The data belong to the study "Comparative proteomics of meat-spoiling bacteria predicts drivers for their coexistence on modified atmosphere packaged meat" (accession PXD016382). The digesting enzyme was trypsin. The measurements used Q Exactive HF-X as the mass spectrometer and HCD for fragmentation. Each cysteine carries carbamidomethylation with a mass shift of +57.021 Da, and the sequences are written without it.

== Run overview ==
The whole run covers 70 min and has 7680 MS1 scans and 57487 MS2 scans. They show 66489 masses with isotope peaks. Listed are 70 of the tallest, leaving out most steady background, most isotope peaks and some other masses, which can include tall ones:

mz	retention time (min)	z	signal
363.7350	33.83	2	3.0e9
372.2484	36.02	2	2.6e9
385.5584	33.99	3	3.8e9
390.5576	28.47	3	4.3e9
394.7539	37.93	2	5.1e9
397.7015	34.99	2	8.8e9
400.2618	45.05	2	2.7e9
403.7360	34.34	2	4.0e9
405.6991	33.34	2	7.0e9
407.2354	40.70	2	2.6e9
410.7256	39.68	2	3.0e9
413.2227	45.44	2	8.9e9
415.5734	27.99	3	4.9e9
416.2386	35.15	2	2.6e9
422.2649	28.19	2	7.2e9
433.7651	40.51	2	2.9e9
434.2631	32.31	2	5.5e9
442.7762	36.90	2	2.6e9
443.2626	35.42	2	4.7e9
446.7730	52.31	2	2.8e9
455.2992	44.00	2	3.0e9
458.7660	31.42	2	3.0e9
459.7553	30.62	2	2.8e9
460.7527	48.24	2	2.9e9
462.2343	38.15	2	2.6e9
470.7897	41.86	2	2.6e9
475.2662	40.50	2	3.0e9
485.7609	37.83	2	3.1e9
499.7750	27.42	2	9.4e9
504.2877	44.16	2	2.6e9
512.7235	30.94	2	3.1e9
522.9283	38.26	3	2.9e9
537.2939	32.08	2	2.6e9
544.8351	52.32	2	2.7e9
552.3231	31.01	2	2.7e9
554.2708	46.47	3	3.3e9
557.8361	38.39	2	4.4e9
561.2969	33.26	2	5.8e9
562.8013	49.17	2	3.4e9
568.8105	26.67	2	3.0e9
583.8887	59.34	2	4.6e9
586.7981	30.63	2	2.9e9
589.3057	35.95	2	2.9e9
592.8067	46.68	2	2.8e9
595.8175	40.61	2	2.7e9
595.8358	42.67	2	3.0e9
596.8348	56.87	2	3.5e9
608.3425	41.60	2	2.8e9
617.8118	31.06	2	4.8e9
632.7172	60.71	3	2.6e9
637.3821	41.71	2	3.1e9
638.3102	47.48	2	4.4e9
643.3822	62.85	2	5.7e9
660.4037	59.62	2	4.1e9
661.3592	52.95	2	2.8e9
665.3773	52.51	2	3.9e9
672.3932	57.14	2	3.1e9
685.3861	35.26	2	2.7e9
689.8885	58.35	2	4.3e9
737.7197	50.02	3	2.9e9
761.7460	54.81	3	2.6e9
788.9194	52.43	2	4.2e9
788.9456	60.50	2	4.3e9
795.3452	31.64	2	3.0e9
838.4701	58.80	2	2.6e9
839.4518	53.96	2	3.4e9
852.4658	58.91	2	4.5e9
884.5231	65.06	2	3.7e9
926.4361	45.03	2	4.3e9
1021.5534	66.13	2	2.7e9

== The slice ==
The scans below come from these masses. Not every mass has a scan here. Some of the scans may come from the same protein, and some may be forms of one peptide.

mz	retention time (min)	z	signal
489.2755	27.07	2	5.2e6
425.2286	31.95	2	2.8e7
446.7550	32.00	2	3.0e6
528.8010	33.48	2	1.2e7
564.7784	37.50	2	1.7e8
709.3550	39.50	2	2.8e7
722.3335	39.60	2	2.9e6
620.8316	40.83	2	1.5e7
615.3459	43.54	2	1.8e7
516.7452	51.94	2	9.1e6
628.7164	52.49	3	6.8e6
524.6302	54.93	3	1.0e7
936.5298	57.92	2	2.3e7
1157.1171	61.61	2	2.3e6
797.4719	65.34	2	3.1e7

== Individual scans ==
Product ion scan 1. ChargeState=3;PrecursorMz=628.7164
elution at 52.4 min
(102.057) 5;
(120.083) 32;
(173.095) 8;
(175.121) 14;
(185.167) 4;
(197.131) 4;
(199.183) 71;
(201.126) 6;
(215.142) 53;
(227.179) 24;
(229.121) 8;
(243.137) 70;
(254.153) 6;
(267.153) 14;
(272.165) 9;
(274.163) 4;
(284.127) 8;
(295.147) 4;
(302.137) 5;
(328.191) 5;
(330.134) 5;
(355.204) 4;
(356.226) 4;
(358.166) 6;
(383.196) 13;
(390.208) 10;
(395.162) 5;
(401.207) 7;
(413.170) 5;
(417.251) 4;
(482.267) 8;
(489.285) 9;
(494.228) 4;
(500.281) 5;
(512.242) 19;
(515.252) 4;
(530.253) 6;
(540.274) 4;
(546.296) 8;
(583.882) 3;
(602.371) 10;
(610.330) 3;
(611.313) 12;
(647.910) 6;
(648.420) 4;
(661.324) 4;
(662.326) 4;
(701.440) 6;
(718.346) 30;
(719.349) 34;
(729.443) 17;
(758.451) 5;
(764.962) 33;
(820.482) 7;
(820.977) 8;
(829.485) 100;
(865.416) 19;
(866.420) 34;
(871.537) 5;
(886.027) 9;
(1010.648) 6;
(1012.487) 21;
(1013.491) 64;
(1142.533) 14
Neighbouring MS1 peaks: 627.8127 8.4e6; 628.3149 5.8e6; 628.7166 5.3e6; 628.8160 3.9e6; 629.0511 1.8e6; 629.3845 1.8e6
Peptide call: LIEAYQRPVIVLSINR (confidence 0.99)
Fragment ions: y1 at 175.121 | y4 at 489.285 | y5 at 602.371 | y6 at 701.440 | y9 at 1010.648 | y10++ at 583.882 | y11++ at 647.910 | y12++ at 729.443 | y13++ at 764.962 | y14++ at 829.485 | y15++ at 886.027 | b2 at 227.179 | b3 at 356.226 | y14-H2O++ at 820.482 | y14-NH3++ at 820.977 | a2 at 199.183 | imm(E) at 102.057
Probable co-eluting peptide: IEFFGDEIER (2+, m/z 627.81): b2 at 243.137 | b3 at 390.208 | y3 at 417.251 | y4 at 546.296 | y5 at 661.324 | y6 at 718.346 | y7 at 865.416 | y8 at 1012.487

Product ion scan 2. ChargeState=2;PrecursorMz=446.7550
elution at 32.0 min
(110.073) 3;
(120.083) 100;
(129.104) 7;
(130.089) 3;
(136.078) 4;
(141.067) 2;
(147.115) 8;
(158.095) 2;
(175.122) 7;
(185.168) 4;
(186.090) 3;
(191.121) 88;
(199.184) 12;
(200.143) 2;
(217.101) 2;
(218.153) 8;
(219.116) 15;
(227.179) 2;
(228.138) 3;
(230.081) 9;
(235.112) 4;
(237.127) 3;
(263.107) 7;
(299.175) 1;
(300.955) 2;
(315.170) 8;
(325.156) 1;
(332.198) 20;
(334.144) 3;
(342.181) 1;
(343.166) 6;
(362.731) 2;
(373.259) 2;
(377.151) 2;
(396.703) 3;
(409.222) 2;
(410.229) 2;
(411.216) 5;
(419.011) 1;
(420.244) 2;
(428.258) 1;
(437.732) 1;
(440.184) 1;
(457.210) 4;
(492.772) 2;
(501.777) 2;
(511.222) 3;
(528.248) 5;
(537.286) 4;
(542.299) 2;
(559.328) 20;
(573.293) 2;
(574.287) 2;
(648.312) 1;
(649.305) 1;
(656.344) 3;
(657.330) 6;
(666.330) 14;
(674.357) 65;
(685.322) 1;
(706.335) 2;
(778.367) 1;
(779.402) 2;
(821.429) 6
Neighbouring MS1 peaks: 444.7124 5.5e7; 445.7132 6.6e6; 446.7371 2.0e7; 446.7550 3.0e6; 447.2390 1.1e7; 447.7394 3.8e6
Peptide call: LIEAYQR (confidence 0.50); or LLENTFR (confidence 0.10)
The evidence is split between these peptides.
Fragment ions under the best match: y1 at 175.122 | y4 at 537.286 | y5 at 666.330 | b2 at 227.179 | y1-NH3 at 158.095 | y5-NH3 at 649.305 | y5-NH3++ at 325.156 | a2 at 199.184 | imm(Y) at 136.078

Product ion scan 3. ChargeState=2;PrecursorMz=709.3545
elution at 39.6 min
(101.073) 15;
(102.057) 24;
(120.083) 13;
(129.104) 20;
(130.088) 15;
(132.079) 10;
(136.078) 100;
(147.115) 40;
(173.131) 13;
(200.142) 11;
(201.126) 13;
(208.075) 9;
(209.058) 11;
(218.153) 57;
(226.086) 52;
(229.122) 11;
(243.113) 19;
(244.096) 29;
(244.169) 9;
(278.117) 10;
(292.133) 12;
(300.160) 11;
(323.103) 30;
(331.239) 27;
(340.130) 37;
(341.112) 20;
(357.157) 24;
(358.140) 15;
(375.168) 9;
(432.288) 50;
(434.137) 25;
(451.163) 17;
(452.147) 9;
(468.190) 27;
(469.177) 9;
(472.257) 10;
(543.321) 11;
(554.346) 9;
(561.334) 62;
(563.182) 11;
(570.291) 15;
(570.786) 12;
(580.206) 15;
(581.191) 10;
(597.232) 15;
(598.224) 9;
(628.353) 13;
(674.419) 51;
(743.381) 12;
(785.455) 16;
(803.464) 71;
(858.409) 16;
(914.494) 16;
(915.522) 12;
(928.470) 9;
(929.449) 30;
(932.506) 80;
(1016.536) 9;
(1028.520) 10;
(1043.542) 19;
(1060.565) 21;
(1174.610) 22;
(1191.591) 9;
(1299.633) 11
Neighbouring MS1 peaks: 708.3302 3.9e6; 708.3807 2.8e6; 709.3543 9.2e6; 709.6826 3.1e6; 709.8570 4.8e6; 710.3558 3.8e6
Peptide call: ENNQEEIETLAK (confidence 0.99)
Fragment ions: y1 at 147.115 | y2 at 218.153 | y3 at 331.239 | y4 at 432.288 | y5 at 561.334 | y6 at 674.419 | y7 at 803.464 | y8 at 932.506 | y9 at 1060.565 | y10 at 1174.610 | b2 at 244.096 | b3 at 358.140 | y1-H2O at 129.104 | y1-NH3 at 130.088 | y2-H2O at 200.142 | y2-NH3 at 201.126 | y5-H2O at 543.321 | y7-H2O at 785.455 | y8-H2O at 914.494 | y9-NH3 at 1043.542 | b2-H2O at 226.086 | b3-H2O at 340.130 | b3-NH3 at 341.112 | b4-H2O at 468.190 | b4-NH3 at 469.177 | b5-H2O at 597.232 | b5-NH3 at 598.224 | a1 at 102.057 | int(NQ) at 243.113 | int(NNQ) at 357.157 | imm(Q) at 101.073

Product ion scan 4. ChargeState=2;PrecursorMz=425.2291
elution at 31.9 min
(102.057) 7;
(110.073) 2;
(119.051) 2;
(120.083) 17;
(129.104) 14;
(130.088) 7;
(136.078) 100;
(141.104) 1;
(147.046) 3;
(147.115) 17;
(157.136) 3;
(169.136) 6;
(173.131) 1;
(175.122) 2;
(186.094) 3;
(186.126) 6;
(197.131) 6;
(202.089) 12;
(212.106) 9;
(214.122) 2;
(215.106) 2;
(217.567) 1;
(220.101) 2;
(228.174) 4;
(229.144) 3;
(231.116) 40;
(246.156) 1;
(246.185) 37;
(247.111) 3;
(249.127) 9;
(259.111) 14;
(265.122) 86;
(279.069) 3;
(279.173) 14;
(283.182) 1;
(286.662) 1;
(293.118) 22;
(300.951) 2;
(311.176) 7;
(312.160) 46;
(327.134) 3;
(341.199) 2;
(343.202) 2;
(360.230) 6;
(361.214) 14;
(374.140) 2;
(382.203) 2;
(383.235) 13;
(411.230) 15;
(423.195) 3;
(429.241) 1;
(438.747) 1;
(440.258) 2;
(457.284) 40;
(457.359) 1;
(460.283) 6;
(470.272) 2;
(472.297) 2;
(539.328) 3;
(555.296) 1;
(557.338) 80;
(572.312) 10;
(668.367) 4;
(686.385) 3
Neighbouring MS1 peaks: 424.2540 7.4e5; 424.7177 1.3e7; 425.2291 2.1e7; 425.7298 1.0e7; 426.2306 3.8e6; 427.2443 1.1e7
Peptide call: YEPVDVK (confidence 0.99)
Fragment ions: y1 at 147.115 | y2 at 246.185 | y3 at 361.214 | y4 at 460.283 | y5 at 557.338 | y5++ at 279.173 | y6 at 686.385 | b2 at 293.118 | y1-H2O at 129.104 | y1-NH3 at 130.088 | y2-H2O at 228.174 | y3-H2O at 343.202 | y5-H2O at 539.328 | y6-H2O at 668.367 | a2 at 265.122 | int(PV-CO) at 169.136 | int(PV) at 197.131 | int(VD) at 215.106 | int(PVD) at 312.160 | int(PVDV) at 411.230 | imm(E) at 102.057 | imm(Y) at 136.078

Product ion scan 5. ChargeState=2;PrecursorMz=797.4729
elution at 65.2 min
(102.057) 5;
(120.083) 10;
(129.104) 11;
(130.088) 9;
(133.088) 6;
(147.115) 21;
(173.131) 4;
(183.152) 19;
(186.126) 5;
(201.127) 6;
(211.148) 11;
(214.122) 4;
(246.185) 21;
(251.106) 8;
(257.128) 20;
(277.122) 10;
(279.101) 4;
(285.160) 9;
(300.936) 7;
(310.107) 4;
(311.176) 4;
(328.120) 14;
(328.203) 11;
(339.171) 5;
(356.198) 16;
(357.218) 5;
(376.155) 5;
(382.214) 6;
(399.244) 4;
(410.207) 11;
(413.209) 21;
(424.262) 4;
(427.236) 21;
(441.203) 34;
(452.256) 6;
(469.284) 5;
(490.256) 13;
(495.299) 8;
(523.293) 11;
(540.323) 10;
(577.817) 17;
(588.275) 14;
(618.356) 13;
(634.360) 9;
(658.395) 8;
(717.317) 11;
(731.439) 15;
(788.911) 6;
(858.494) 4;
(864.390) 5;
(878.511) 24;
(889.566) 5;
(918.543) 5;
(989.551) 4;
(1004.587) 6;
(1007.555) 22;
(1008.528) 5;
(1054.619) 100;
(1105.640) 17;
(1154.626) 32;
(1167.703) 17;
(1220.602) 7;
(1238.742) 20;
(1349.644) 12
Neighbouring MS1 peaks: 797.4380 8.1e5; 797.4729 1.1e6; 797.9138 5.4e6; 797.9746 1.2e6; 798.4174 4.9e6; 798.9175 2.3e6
Peptide call: AANVALPVAALLWER (confidence 0.90)
Fragment ions: y7 at 858.494 | y9 at 1054.619 | y10 at 1167.703 | y11 at 1238.742 | b3 at 257.128 | b4 at 356.198 | b5 at 427.236 | b6 at 540.323 | b4-NH3 at 339.171 | b5-NH3 at 410.207 | b6-NH3 at 523.293 | a4 at 328.203 | int(ANV) at 285.160 | imm(E) at 102.057

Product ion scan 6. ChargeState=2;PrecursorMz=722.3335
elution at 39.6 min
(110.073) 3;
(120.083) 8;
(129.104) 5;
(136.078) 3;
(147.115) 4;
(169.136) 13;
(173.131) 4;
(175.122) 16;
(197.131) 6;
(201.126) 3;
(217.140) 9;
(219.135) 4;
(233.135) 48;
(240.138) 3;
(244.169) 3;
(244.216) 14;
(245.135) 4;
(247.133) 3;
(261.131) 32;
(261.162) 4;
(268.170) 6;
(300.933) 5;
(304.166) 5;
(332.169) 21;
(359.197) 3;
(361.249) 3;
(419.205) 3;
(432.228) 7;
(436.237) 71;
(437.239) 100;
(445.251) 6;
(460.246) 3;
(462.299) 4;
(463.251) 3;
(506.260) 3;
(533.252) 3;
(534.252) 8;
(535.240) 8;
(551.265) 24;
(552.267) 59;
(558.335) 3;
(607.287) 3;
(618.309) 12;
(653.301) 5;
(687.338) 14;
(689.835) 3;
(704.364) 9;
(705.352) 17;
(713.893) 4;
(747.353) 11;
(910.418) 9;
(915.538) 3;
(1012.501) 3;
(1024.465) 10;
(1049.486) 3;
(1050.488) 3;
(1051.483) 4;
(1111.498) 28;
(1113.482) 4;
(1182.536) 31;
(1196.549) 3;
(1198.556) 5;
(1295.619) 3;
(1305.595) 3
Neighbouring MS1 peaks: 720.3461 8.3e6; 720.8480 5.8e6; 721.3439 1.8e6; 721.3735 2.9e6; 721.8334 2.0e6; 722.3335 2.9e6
Peptide call: M[Oxidation]LASNYEWQER isolated at M+1 (confidence 0.99)
Fragment ions: y1 at 175.122 | y2 at 304.166 | y3 at 432.228 | y4 at 618.309 | y5 at 747.353 | y6 at 910.418 | y7 at 1024.465 | y8 at 1111.498 | y9 at 1182.536 | y10 at 1295.619 | b2 at 261.131 | b3 at 332.169 | b4 at 419.205 | b5 at 533.252 | b2-CH4SO at 197.131 | b3-CH4SO at 268.170 | a2 at 233.135 | precursor-CH4SO++ at 689.835 | imm(Y) at 136.078 | b5 iso1 at 534.252

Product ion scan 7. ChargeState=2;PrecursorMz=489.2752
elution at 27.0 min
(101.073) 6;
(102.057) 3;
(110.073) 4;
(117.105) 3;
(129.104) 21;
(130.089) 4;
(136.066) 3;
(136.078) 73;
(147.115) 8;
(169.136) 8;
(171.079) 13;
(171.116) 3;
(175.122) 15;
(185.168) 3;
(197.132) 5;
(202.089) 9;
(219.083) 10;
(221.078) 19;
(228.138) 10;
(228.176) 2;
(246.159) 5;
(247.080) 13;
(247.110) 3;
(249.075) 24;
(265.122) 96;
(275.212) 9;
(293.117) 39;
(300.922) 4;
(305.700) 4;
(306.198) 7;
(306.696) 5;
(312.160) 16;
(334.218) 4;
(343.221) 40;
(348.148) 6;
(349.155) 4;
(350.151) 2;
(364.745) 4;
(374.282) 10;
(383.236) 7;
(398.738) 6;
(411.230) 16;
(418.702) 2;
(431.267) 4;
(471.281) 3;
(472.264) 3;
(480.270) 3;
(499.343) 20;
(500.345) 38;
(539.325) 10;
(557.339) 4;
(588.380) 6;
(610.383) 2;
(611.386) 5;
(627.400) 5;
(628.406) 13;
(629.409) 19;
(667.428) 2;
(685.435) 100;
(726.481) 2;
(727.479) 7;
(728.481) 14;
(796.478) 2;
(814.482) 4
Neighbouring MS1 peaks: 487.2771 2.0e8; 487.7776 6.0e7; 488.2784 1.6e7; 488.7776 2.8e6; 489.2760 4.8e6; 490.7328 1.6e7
Compared with scan 4, this peptide measures about 128.09 Da heavier. Shared peaks include that scan's b2 and y1. Moved by the same mass, divided by the ion's charge: scan 4's y2 to 374.282 (y3 here), y4 to 588.380 (y5 here), y5 to 685.435 (y6 here), y5++ to 343.221 (y6++ here), y6 to 814.482 (y7 here).
Peptide call: YEPVDVKK (confidence 0.90)
Fragment ions: y1 at 147.115 | y2 at 275.212 | y3 at 374.282 | y5 at 588.380 | y6 at 685.435 | y6++ at 343.221 | y7 at 814.482 | b2 at 293.117 | y1-H2O at 129.104 | y1-NH3 at 130.089 | y6-H2O at 667.428 | y6-H2O++ at 334.218 | y7-H2O++ at 398.738 | a2 at 265.122 | precursor-H2O++ at 480.270 | int(PV-CO) at 169.136 | int(PV) at 197.132 | int(VK) at 228.176 | int(PVD) at 312.160 | int(PVDV) at 411.230 | int(PVDVK) at 539.325 | imm(E) at 102.057 | imm(Y) at 136.078

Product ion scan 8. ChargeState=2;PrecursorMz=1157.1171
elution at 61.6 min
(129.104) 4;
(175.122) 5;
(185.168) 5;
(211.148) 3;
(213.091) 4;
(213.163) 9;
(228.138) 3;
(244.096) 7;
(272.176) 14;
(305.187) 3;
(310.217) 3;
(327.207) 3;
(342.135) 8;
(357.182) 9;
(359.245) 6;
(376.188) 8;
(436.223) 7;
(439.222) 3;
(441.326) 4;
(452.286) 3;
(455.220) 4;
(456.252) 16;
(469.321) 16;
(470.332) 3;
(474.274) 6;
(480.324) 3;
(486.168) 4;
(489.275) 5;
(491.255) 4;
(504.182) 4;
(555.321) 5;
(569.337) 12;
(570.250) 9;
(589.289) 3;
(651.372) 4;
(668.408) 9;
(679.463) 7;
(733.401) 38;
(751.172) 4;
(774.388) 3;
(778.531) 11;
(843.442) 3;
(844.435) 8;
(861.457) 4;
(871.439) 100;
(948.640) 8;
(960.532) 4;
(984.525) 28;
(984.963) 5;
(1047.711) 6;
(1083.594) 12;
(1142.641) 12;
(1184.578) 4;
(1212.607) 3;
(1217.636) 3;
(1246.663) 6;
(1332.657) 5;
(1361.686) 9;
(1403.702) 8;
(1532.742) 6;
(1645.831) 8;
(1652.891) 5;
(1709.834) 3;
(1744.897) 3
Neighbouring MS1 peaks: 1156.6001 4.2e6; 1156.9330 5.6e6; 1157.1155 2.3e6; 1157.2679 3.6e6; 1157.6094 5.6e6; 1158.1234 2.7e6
Peptide call: IVNELVLEADEQVQPFLNDK (confidence 0.99)
Fragment ions: y3 at 376.188 | y4 at 489.275 | y6 at 733.401 | y7 at 861.457 | y8 at 960.532 | y10 at 1217.636 | y11 at 1332.657 | y12 at 1403.702 | y13 at 1532.742 | y14 at 1645.831 | y15 at 1744.897 | b2 at 213.163 | b3 at 327.207 | b4 at 456.252 | b5 at 569.337 | b6 at 668.408 | y1-H2O at 129.104 | y7-H2O at 843.442 | y7-NH3 at 844.435 | b4-NH3 at 439.222 | a2 at 185.168 | int(NEL) at 357.182

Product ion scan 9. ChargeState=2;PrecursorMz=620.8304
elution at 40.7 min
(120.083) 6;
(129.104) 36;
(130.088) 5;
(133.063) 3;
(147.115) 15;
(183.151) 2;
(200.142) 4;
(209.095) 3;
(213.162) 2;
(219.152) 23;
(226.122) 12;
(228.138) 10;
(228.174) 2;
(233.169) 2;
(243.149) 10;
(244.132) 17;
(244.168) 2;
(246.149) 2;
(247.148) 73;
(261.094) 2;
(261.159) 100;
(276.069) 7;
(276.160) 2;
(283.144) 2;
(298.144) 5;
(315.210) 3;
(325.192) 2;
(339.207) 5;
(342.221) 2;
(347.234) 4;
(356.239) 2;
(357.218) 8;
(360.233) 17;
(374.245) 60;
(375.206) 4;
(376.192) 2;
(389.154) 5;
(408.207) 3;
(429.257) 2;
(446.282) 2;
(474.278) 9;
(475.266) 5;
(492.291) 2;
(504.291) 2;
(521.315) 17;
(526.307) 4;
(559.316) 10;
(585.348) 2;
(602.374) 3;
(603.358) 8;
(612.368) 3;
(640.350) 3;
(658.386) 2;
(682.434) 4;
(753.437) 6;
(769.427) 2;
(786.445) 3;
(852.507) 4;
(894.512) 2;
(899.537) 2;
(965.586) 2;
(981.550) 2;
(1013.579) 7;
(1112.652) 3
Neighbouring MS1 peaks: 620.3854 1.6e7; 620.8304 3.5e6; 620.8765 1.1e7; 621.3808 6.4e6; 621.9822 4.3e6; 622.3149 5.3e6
Peptide call: DCLVINPNAPK (confidence 0.90)
Fragment ions: y1 at 147.115 | y2 at 244.168 | y3 at 315.210 | y4 at 429.257 | y5 at 526.307 | y6 at 640.350 | y7 at 753.437 | y8 at 852.507 | y9 at 965.586 | b2 at 276.069 | b3 at 389.154 | y1-H2O at 129.104 | y1-NH3 at 130.088
Probable co-eluting peptide: KVNIQVPDSIK (2+, m/z 620.88): b2 at 228.174 | b3 at 342.221 | y3 at 347.234 | y5 at 559.316 | y6 at 658.386 | b6 at 682.434 | y7 at 786.445 | b8 at 894.512 | y8 at 899.537 | b9 at 981.550 | y9 at 1013.579 | y10 at 1112.652

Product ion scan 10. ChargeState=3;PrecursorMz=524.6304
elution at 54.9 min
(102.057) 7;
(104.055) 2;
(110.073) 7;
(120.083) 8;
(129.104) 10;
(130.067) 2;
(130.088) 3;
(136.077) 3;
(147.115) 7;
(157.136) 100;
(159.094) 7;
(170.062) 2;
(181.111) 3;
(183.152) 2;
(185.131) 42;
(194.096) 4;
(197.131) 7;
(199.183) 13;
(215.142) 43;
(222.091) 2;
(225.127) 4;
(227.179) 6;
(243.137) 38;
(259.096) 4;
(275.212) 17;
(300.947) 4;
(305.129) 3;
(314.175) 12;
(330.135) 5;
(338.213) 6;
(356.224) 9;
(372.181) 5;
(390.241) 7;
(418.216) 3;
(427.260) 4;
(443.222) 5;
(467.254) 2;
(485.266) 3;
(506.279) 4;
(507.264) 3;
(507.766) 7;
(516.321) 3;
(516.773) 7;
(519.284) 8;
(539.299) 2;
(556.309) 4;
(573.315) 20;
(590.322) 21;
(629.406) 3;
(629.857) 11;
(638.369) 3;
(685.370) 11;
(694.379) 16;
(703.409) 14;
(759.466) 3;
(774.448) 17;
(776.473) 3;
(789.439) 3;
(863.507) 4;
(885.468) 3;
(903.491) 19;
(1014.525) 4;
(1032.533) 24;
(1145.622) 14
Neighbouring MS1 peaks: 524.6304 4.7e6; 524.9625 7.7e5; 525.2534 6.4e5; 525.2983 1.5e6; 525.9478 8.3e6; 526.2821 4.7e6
Peptide call: ALEIIEEALAEDKK (confidence 0.99)
Fragment ions: y1 at 147.115 | y2 at 275.212 | y3 at 390.241 | y4 at 519.284 | y5 at 590.322 | y6 at 703.409 | y7 at 774.448 | y8 at 903.491 | y9 at 1032.533 | y9++ at 516.773 | y10 at 1145.622 | y10++ at 573.315 | y11++ at 629.857 | y12++ at 694.379 | b2 at 185.131 | b3 at 314.175 | b4 at 427.260 | y1-H2O at 129.104 | y1-NH3 at 130.088 | y9-H2O at 1014.525 | y9-H2O++ at 507.766 | y12-H2O++ at 685.370 | a2 at 157.136 | int(II-CO) at 199.183 | int(LE-CO) at 215.142 | int(LE-H2O) at 225.127 | int(II) at 227.179 | int(LE) at 243.137 | int(EE) at 259.096 | int(EEA) at 330.135 | int(LEI-H2O) at 338.213 | int(LEI) at 356.224 | int(IEE) at 372.181 | int(IEEA) at 443.222 | int(EIIE) at 485.266 | imm(E) at 102.057
Probable co-eluting peptide: WSFLQIQK (2+, m/z 525.30): y4 at 516.321 | y5 at 629.406 | y6 at 776.473 | y7 at 863.507

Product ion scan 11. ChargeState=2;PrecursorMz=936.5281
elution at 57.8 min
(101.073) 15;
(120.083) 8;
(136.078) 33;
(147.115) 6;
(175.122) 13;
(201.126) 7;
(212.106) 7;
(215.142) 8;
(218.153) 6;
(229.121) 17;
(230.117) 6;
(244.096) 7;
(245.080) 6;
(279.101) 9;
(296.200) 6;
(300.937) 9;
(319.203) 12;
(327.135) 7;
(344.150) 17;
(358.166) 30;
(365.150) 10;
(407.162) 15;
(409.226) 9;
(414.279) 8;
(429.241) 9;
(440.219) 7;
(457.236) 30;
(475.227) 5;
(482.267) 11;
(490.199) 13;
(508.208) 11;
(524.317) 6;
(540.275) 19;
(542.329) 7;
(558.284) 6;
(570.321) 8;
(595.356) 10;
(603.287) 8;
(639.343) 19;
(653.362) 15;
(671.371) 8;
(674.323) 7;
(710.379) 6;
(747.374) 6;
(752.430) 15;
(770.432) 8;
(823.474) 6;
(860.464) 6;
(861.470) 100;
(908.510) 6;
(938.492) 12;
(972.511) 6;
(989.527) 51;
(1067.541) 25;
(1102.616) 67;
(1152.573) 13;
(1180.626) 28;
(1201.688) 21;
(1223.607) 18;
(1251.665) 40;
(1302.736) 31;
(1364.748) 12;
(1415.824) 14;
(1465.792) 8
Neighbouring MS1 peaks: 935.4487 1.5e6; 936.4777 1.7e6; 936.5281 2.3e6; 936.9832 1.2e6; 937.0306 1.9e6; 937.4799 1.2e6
Peptide call: LDEVLTVLQPQNIYAR (confidence 0.99)
Fragment ions: y1 at 175.122 | y3 at 409.226 | y7 at 861.470 | y8 at 989.527 | y9 at 1102.616 | y10 at 1201.688 | y11 at 1302.736 | y12 at 1415.824 | b2 at 229.121 | b3 at 358.166 | b4 at 457.236 | b5 at 570.321 | b6 at 671.371 | y8-NH3 at 972.511 | b6-H2O at 653.362 | b7-H2O at 752.430 | a2 at 201.126 | a4 at 429.241 | a5 at 542.329 | int(LT) at 215.142 | int(DE) at 245.080 | int(DEV) at 344.150 | imm(Q) at 101.073 | imm(Y) at 136.078

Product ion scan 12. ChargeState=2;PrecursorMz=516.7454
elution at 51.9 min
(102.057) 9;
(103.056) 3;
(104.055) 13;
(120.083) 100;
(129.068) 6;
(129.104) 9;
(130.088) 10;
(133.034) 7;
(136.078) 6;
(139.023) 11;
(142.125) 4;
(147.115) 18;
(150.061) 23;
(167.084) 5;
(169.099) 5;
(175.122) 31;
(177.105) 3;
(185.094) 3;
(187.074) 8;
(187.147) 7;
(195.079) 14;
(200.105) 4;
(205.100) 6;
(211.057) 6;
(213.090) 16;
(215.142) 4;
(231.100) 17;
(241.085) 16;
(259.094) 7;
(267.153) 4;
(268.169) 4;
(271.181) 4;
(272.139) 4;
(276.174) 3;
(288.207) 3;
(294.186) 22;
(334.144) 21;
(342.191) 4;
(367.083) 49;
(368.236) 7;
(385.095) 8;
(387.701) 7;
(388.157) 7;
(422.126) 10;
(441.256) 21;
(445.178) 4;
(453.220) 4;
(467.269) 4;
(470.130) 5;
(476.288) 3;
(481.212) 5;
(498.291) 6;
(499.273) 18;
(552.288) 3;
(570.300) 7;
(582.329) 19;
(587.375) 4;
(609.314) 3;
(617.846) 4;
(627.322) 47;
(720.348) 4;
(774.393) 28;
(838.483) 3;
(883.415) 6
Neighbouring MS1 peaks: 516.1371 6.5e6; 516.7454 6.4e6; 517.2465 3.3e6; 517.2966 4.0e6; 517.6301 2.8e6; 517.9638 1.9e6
Peptide call: EEFGEFFK (confidence 0.99)
Fragment ions: y1 at 147.115 | y2 at 294.186 | y3 at 441.256 | y4 at 570.300 | y5 at 627.322 | y6 at 774.393 | y6++ at 387.701 | b2 at 259.094 | y1-H2O at 129.104 | y1-NH3 at 130.088 | y2-H2O at 276.174 | y4-H2O at 552.288 | y5-H2O at 609.314 | b2-H2O at 241.085 | b3-H2O at 388.157 | b4-H2O at 445.178 | a1 at 102.057 | a2 at 231.100 | int(FG-CO) at 177.105 | int(GE) at 187.074 | int(FG) at 205.100 | int(EFG) at 334.144 | int(FGEF) at 481.212 | imm(F) at 120.083

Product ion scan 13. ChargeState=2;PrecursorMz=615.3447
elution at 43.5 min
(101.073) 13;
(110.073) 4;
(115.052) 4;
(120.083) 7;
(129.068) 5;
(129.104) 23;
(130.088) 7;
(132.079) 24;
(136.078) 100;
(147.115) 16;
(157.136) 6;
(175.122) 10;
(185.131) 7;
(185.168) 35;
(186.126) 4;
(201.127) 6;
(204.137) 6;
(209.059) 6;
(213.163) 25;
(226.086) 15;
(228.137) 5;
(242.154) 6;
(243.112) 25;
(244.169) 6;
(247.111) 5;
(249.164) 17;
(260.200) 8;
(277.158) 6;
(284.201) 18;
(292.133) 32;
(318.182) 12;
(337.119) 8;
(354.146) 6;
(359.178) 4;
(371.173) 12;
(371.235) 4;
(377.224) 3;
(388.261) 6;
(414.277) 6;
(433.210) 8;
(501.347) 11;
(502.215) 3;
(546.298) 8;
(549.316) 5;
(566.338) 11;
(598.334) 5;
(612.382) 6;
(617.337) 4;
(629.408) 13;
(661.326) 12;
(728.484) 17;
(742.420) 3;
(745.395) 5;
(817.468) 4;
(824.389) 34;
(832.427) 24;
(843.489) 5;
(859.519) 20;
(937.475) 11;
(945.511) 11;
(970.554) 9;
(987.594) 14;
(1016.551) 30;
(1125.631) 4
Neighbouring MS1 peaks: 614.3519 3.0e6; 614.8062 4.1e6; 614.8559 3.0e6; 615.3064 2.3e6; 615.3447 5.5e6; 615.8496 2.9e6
Peptide call: NQQMVQLQIK (confidence 0.99)
Fragment ions: y1 at 147.115 | y2 at 260.200 | y3 at 388.261 | y4 at 501.347 | y5 at 629.408 | y6 at 728.484 | y7 at 859.519 | b2 at 243.112 | b3 at 371.173 | b4 at 502.215 | y1-H2O at 129.104 | y1-NH3 at 130.088 | y3-NH3 at 371.235 | y5-NH3 at 612.382 | y8-NH3 at 970.554 | b2-NH3 at 226.086 | b3-NH3 at 354.146 | int(QMV) at 359.178 | imm(Q) at 101.073
Probable co-eluting peptide: GAYLYDIDGNK (2+, m/z 614.81): b2 at 129.068 | b3 at 292.133 | y3 at 318.182 | y4 at 433.210 | y5 at 546.298 | y6 at 661.326 | y7 at 824.389 | y8 at 937.475

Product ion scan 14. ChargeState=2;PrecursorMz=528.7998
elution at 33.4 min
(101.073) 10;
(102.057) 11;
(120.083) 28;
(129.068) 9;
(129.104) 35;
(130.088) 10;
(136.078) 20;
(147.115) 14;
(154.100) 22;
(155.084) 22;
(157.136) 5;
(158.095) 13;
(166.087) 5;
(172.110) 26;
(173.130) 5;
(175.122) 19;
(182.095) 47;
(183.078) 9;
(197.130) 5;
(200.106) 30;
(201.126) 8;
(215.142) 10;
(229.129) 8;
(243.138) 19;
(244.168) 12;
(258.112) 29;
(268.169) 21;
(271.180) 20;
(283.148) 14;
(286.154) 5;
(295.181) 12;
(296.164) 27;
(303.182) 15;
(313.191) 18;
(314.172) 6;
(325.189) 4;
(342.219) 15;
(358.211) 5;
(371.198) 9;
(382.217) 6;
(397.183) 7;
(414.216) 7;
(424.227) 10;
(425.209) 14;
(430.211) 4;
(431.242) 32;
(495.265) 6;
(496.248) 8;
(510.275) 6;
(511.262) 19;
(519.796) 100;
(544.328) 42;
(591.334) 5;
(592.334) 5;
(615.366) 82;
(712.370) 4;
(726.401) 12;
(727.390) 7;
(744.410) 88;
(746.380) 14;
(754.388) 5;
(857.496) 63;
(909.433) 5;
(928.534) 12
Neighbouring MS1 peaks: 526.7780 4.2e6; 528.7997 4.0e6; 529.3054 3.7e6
Peptide call: QAIEALQQR (confidence 0.99)
Fragment ions: y1 at 175.122 | y2 at 303.182 | y3 at 431.242 | y4 at 544.328 | y5 at 615.366 | y6 at 744.410 | y7 at 857.496 | y8 at 928.534 | b2 at 200.106 | b3 at 313.191 | y1-NH3 at 158.095 | y2-NH3 at 286.154 | y3-NH3 at 414.216 | y6-H2O at 726.401 | y6-NH3 at 727.390 | b2-H2O at 182.095 | b2-NH3 at 183.078 | b3-H2O at 295.181 | b3-NH3 at 296.164 | b4-H2O at 424.227 | b4-NH3 at 425.209 | b5-H2O at 495.265 | b5-NH3 at 496.248 | a1 at 101.073 | a2 at 172.110 | precursor-H2O++ at 519.796 | int(IE-CO) at 215.142 | int(IE) at 243.138 | imm(E) at 102.057

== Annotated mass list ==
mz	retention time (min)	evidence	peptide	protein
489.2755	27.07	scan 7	YEPVDVKK	recJ
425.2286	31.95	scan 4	YEPVDVK	recJ
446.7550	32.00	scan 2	LIEAYQR (uncertain)	recJ, if the peptide is right
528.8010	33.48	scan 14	QAIEALQQR	recJ
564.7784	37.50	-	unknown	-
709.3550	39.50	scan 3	ENNQEEIETLAK	recJ
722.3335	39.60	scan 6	M[Oxidation]LASNYEWQER isolated at M+1	a variant or close relative of recJ
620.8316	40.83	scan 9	DCLVINPNAPK	recJ
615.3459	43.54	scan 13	NQQMVQLQIK	recJ
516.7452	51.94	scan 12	EEFGEFFK	recJ
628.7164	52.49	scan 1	LIEAYQRPVIVLSINR	recJ
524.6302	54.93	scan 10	ALEIIEEALAEDKK	recJ
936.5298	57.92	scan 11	LDEVLTVLQPQNIYAR	recJ
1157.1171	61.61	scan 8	IVNELVLEADEQVQPFLNDK	recJ
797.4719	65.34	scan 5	AANVALPVAALLWER	recJ

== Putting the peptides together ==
- Scans 1, 3, 4, 5, 6, 7, 8, 9, 10, 11, 12, 13 and 14: 13 peptides of Single-stranded-DNA-specific exonuclease RecJ (recJ, A0A291KE20) or of its close relatives. Scan 2 may belong here too.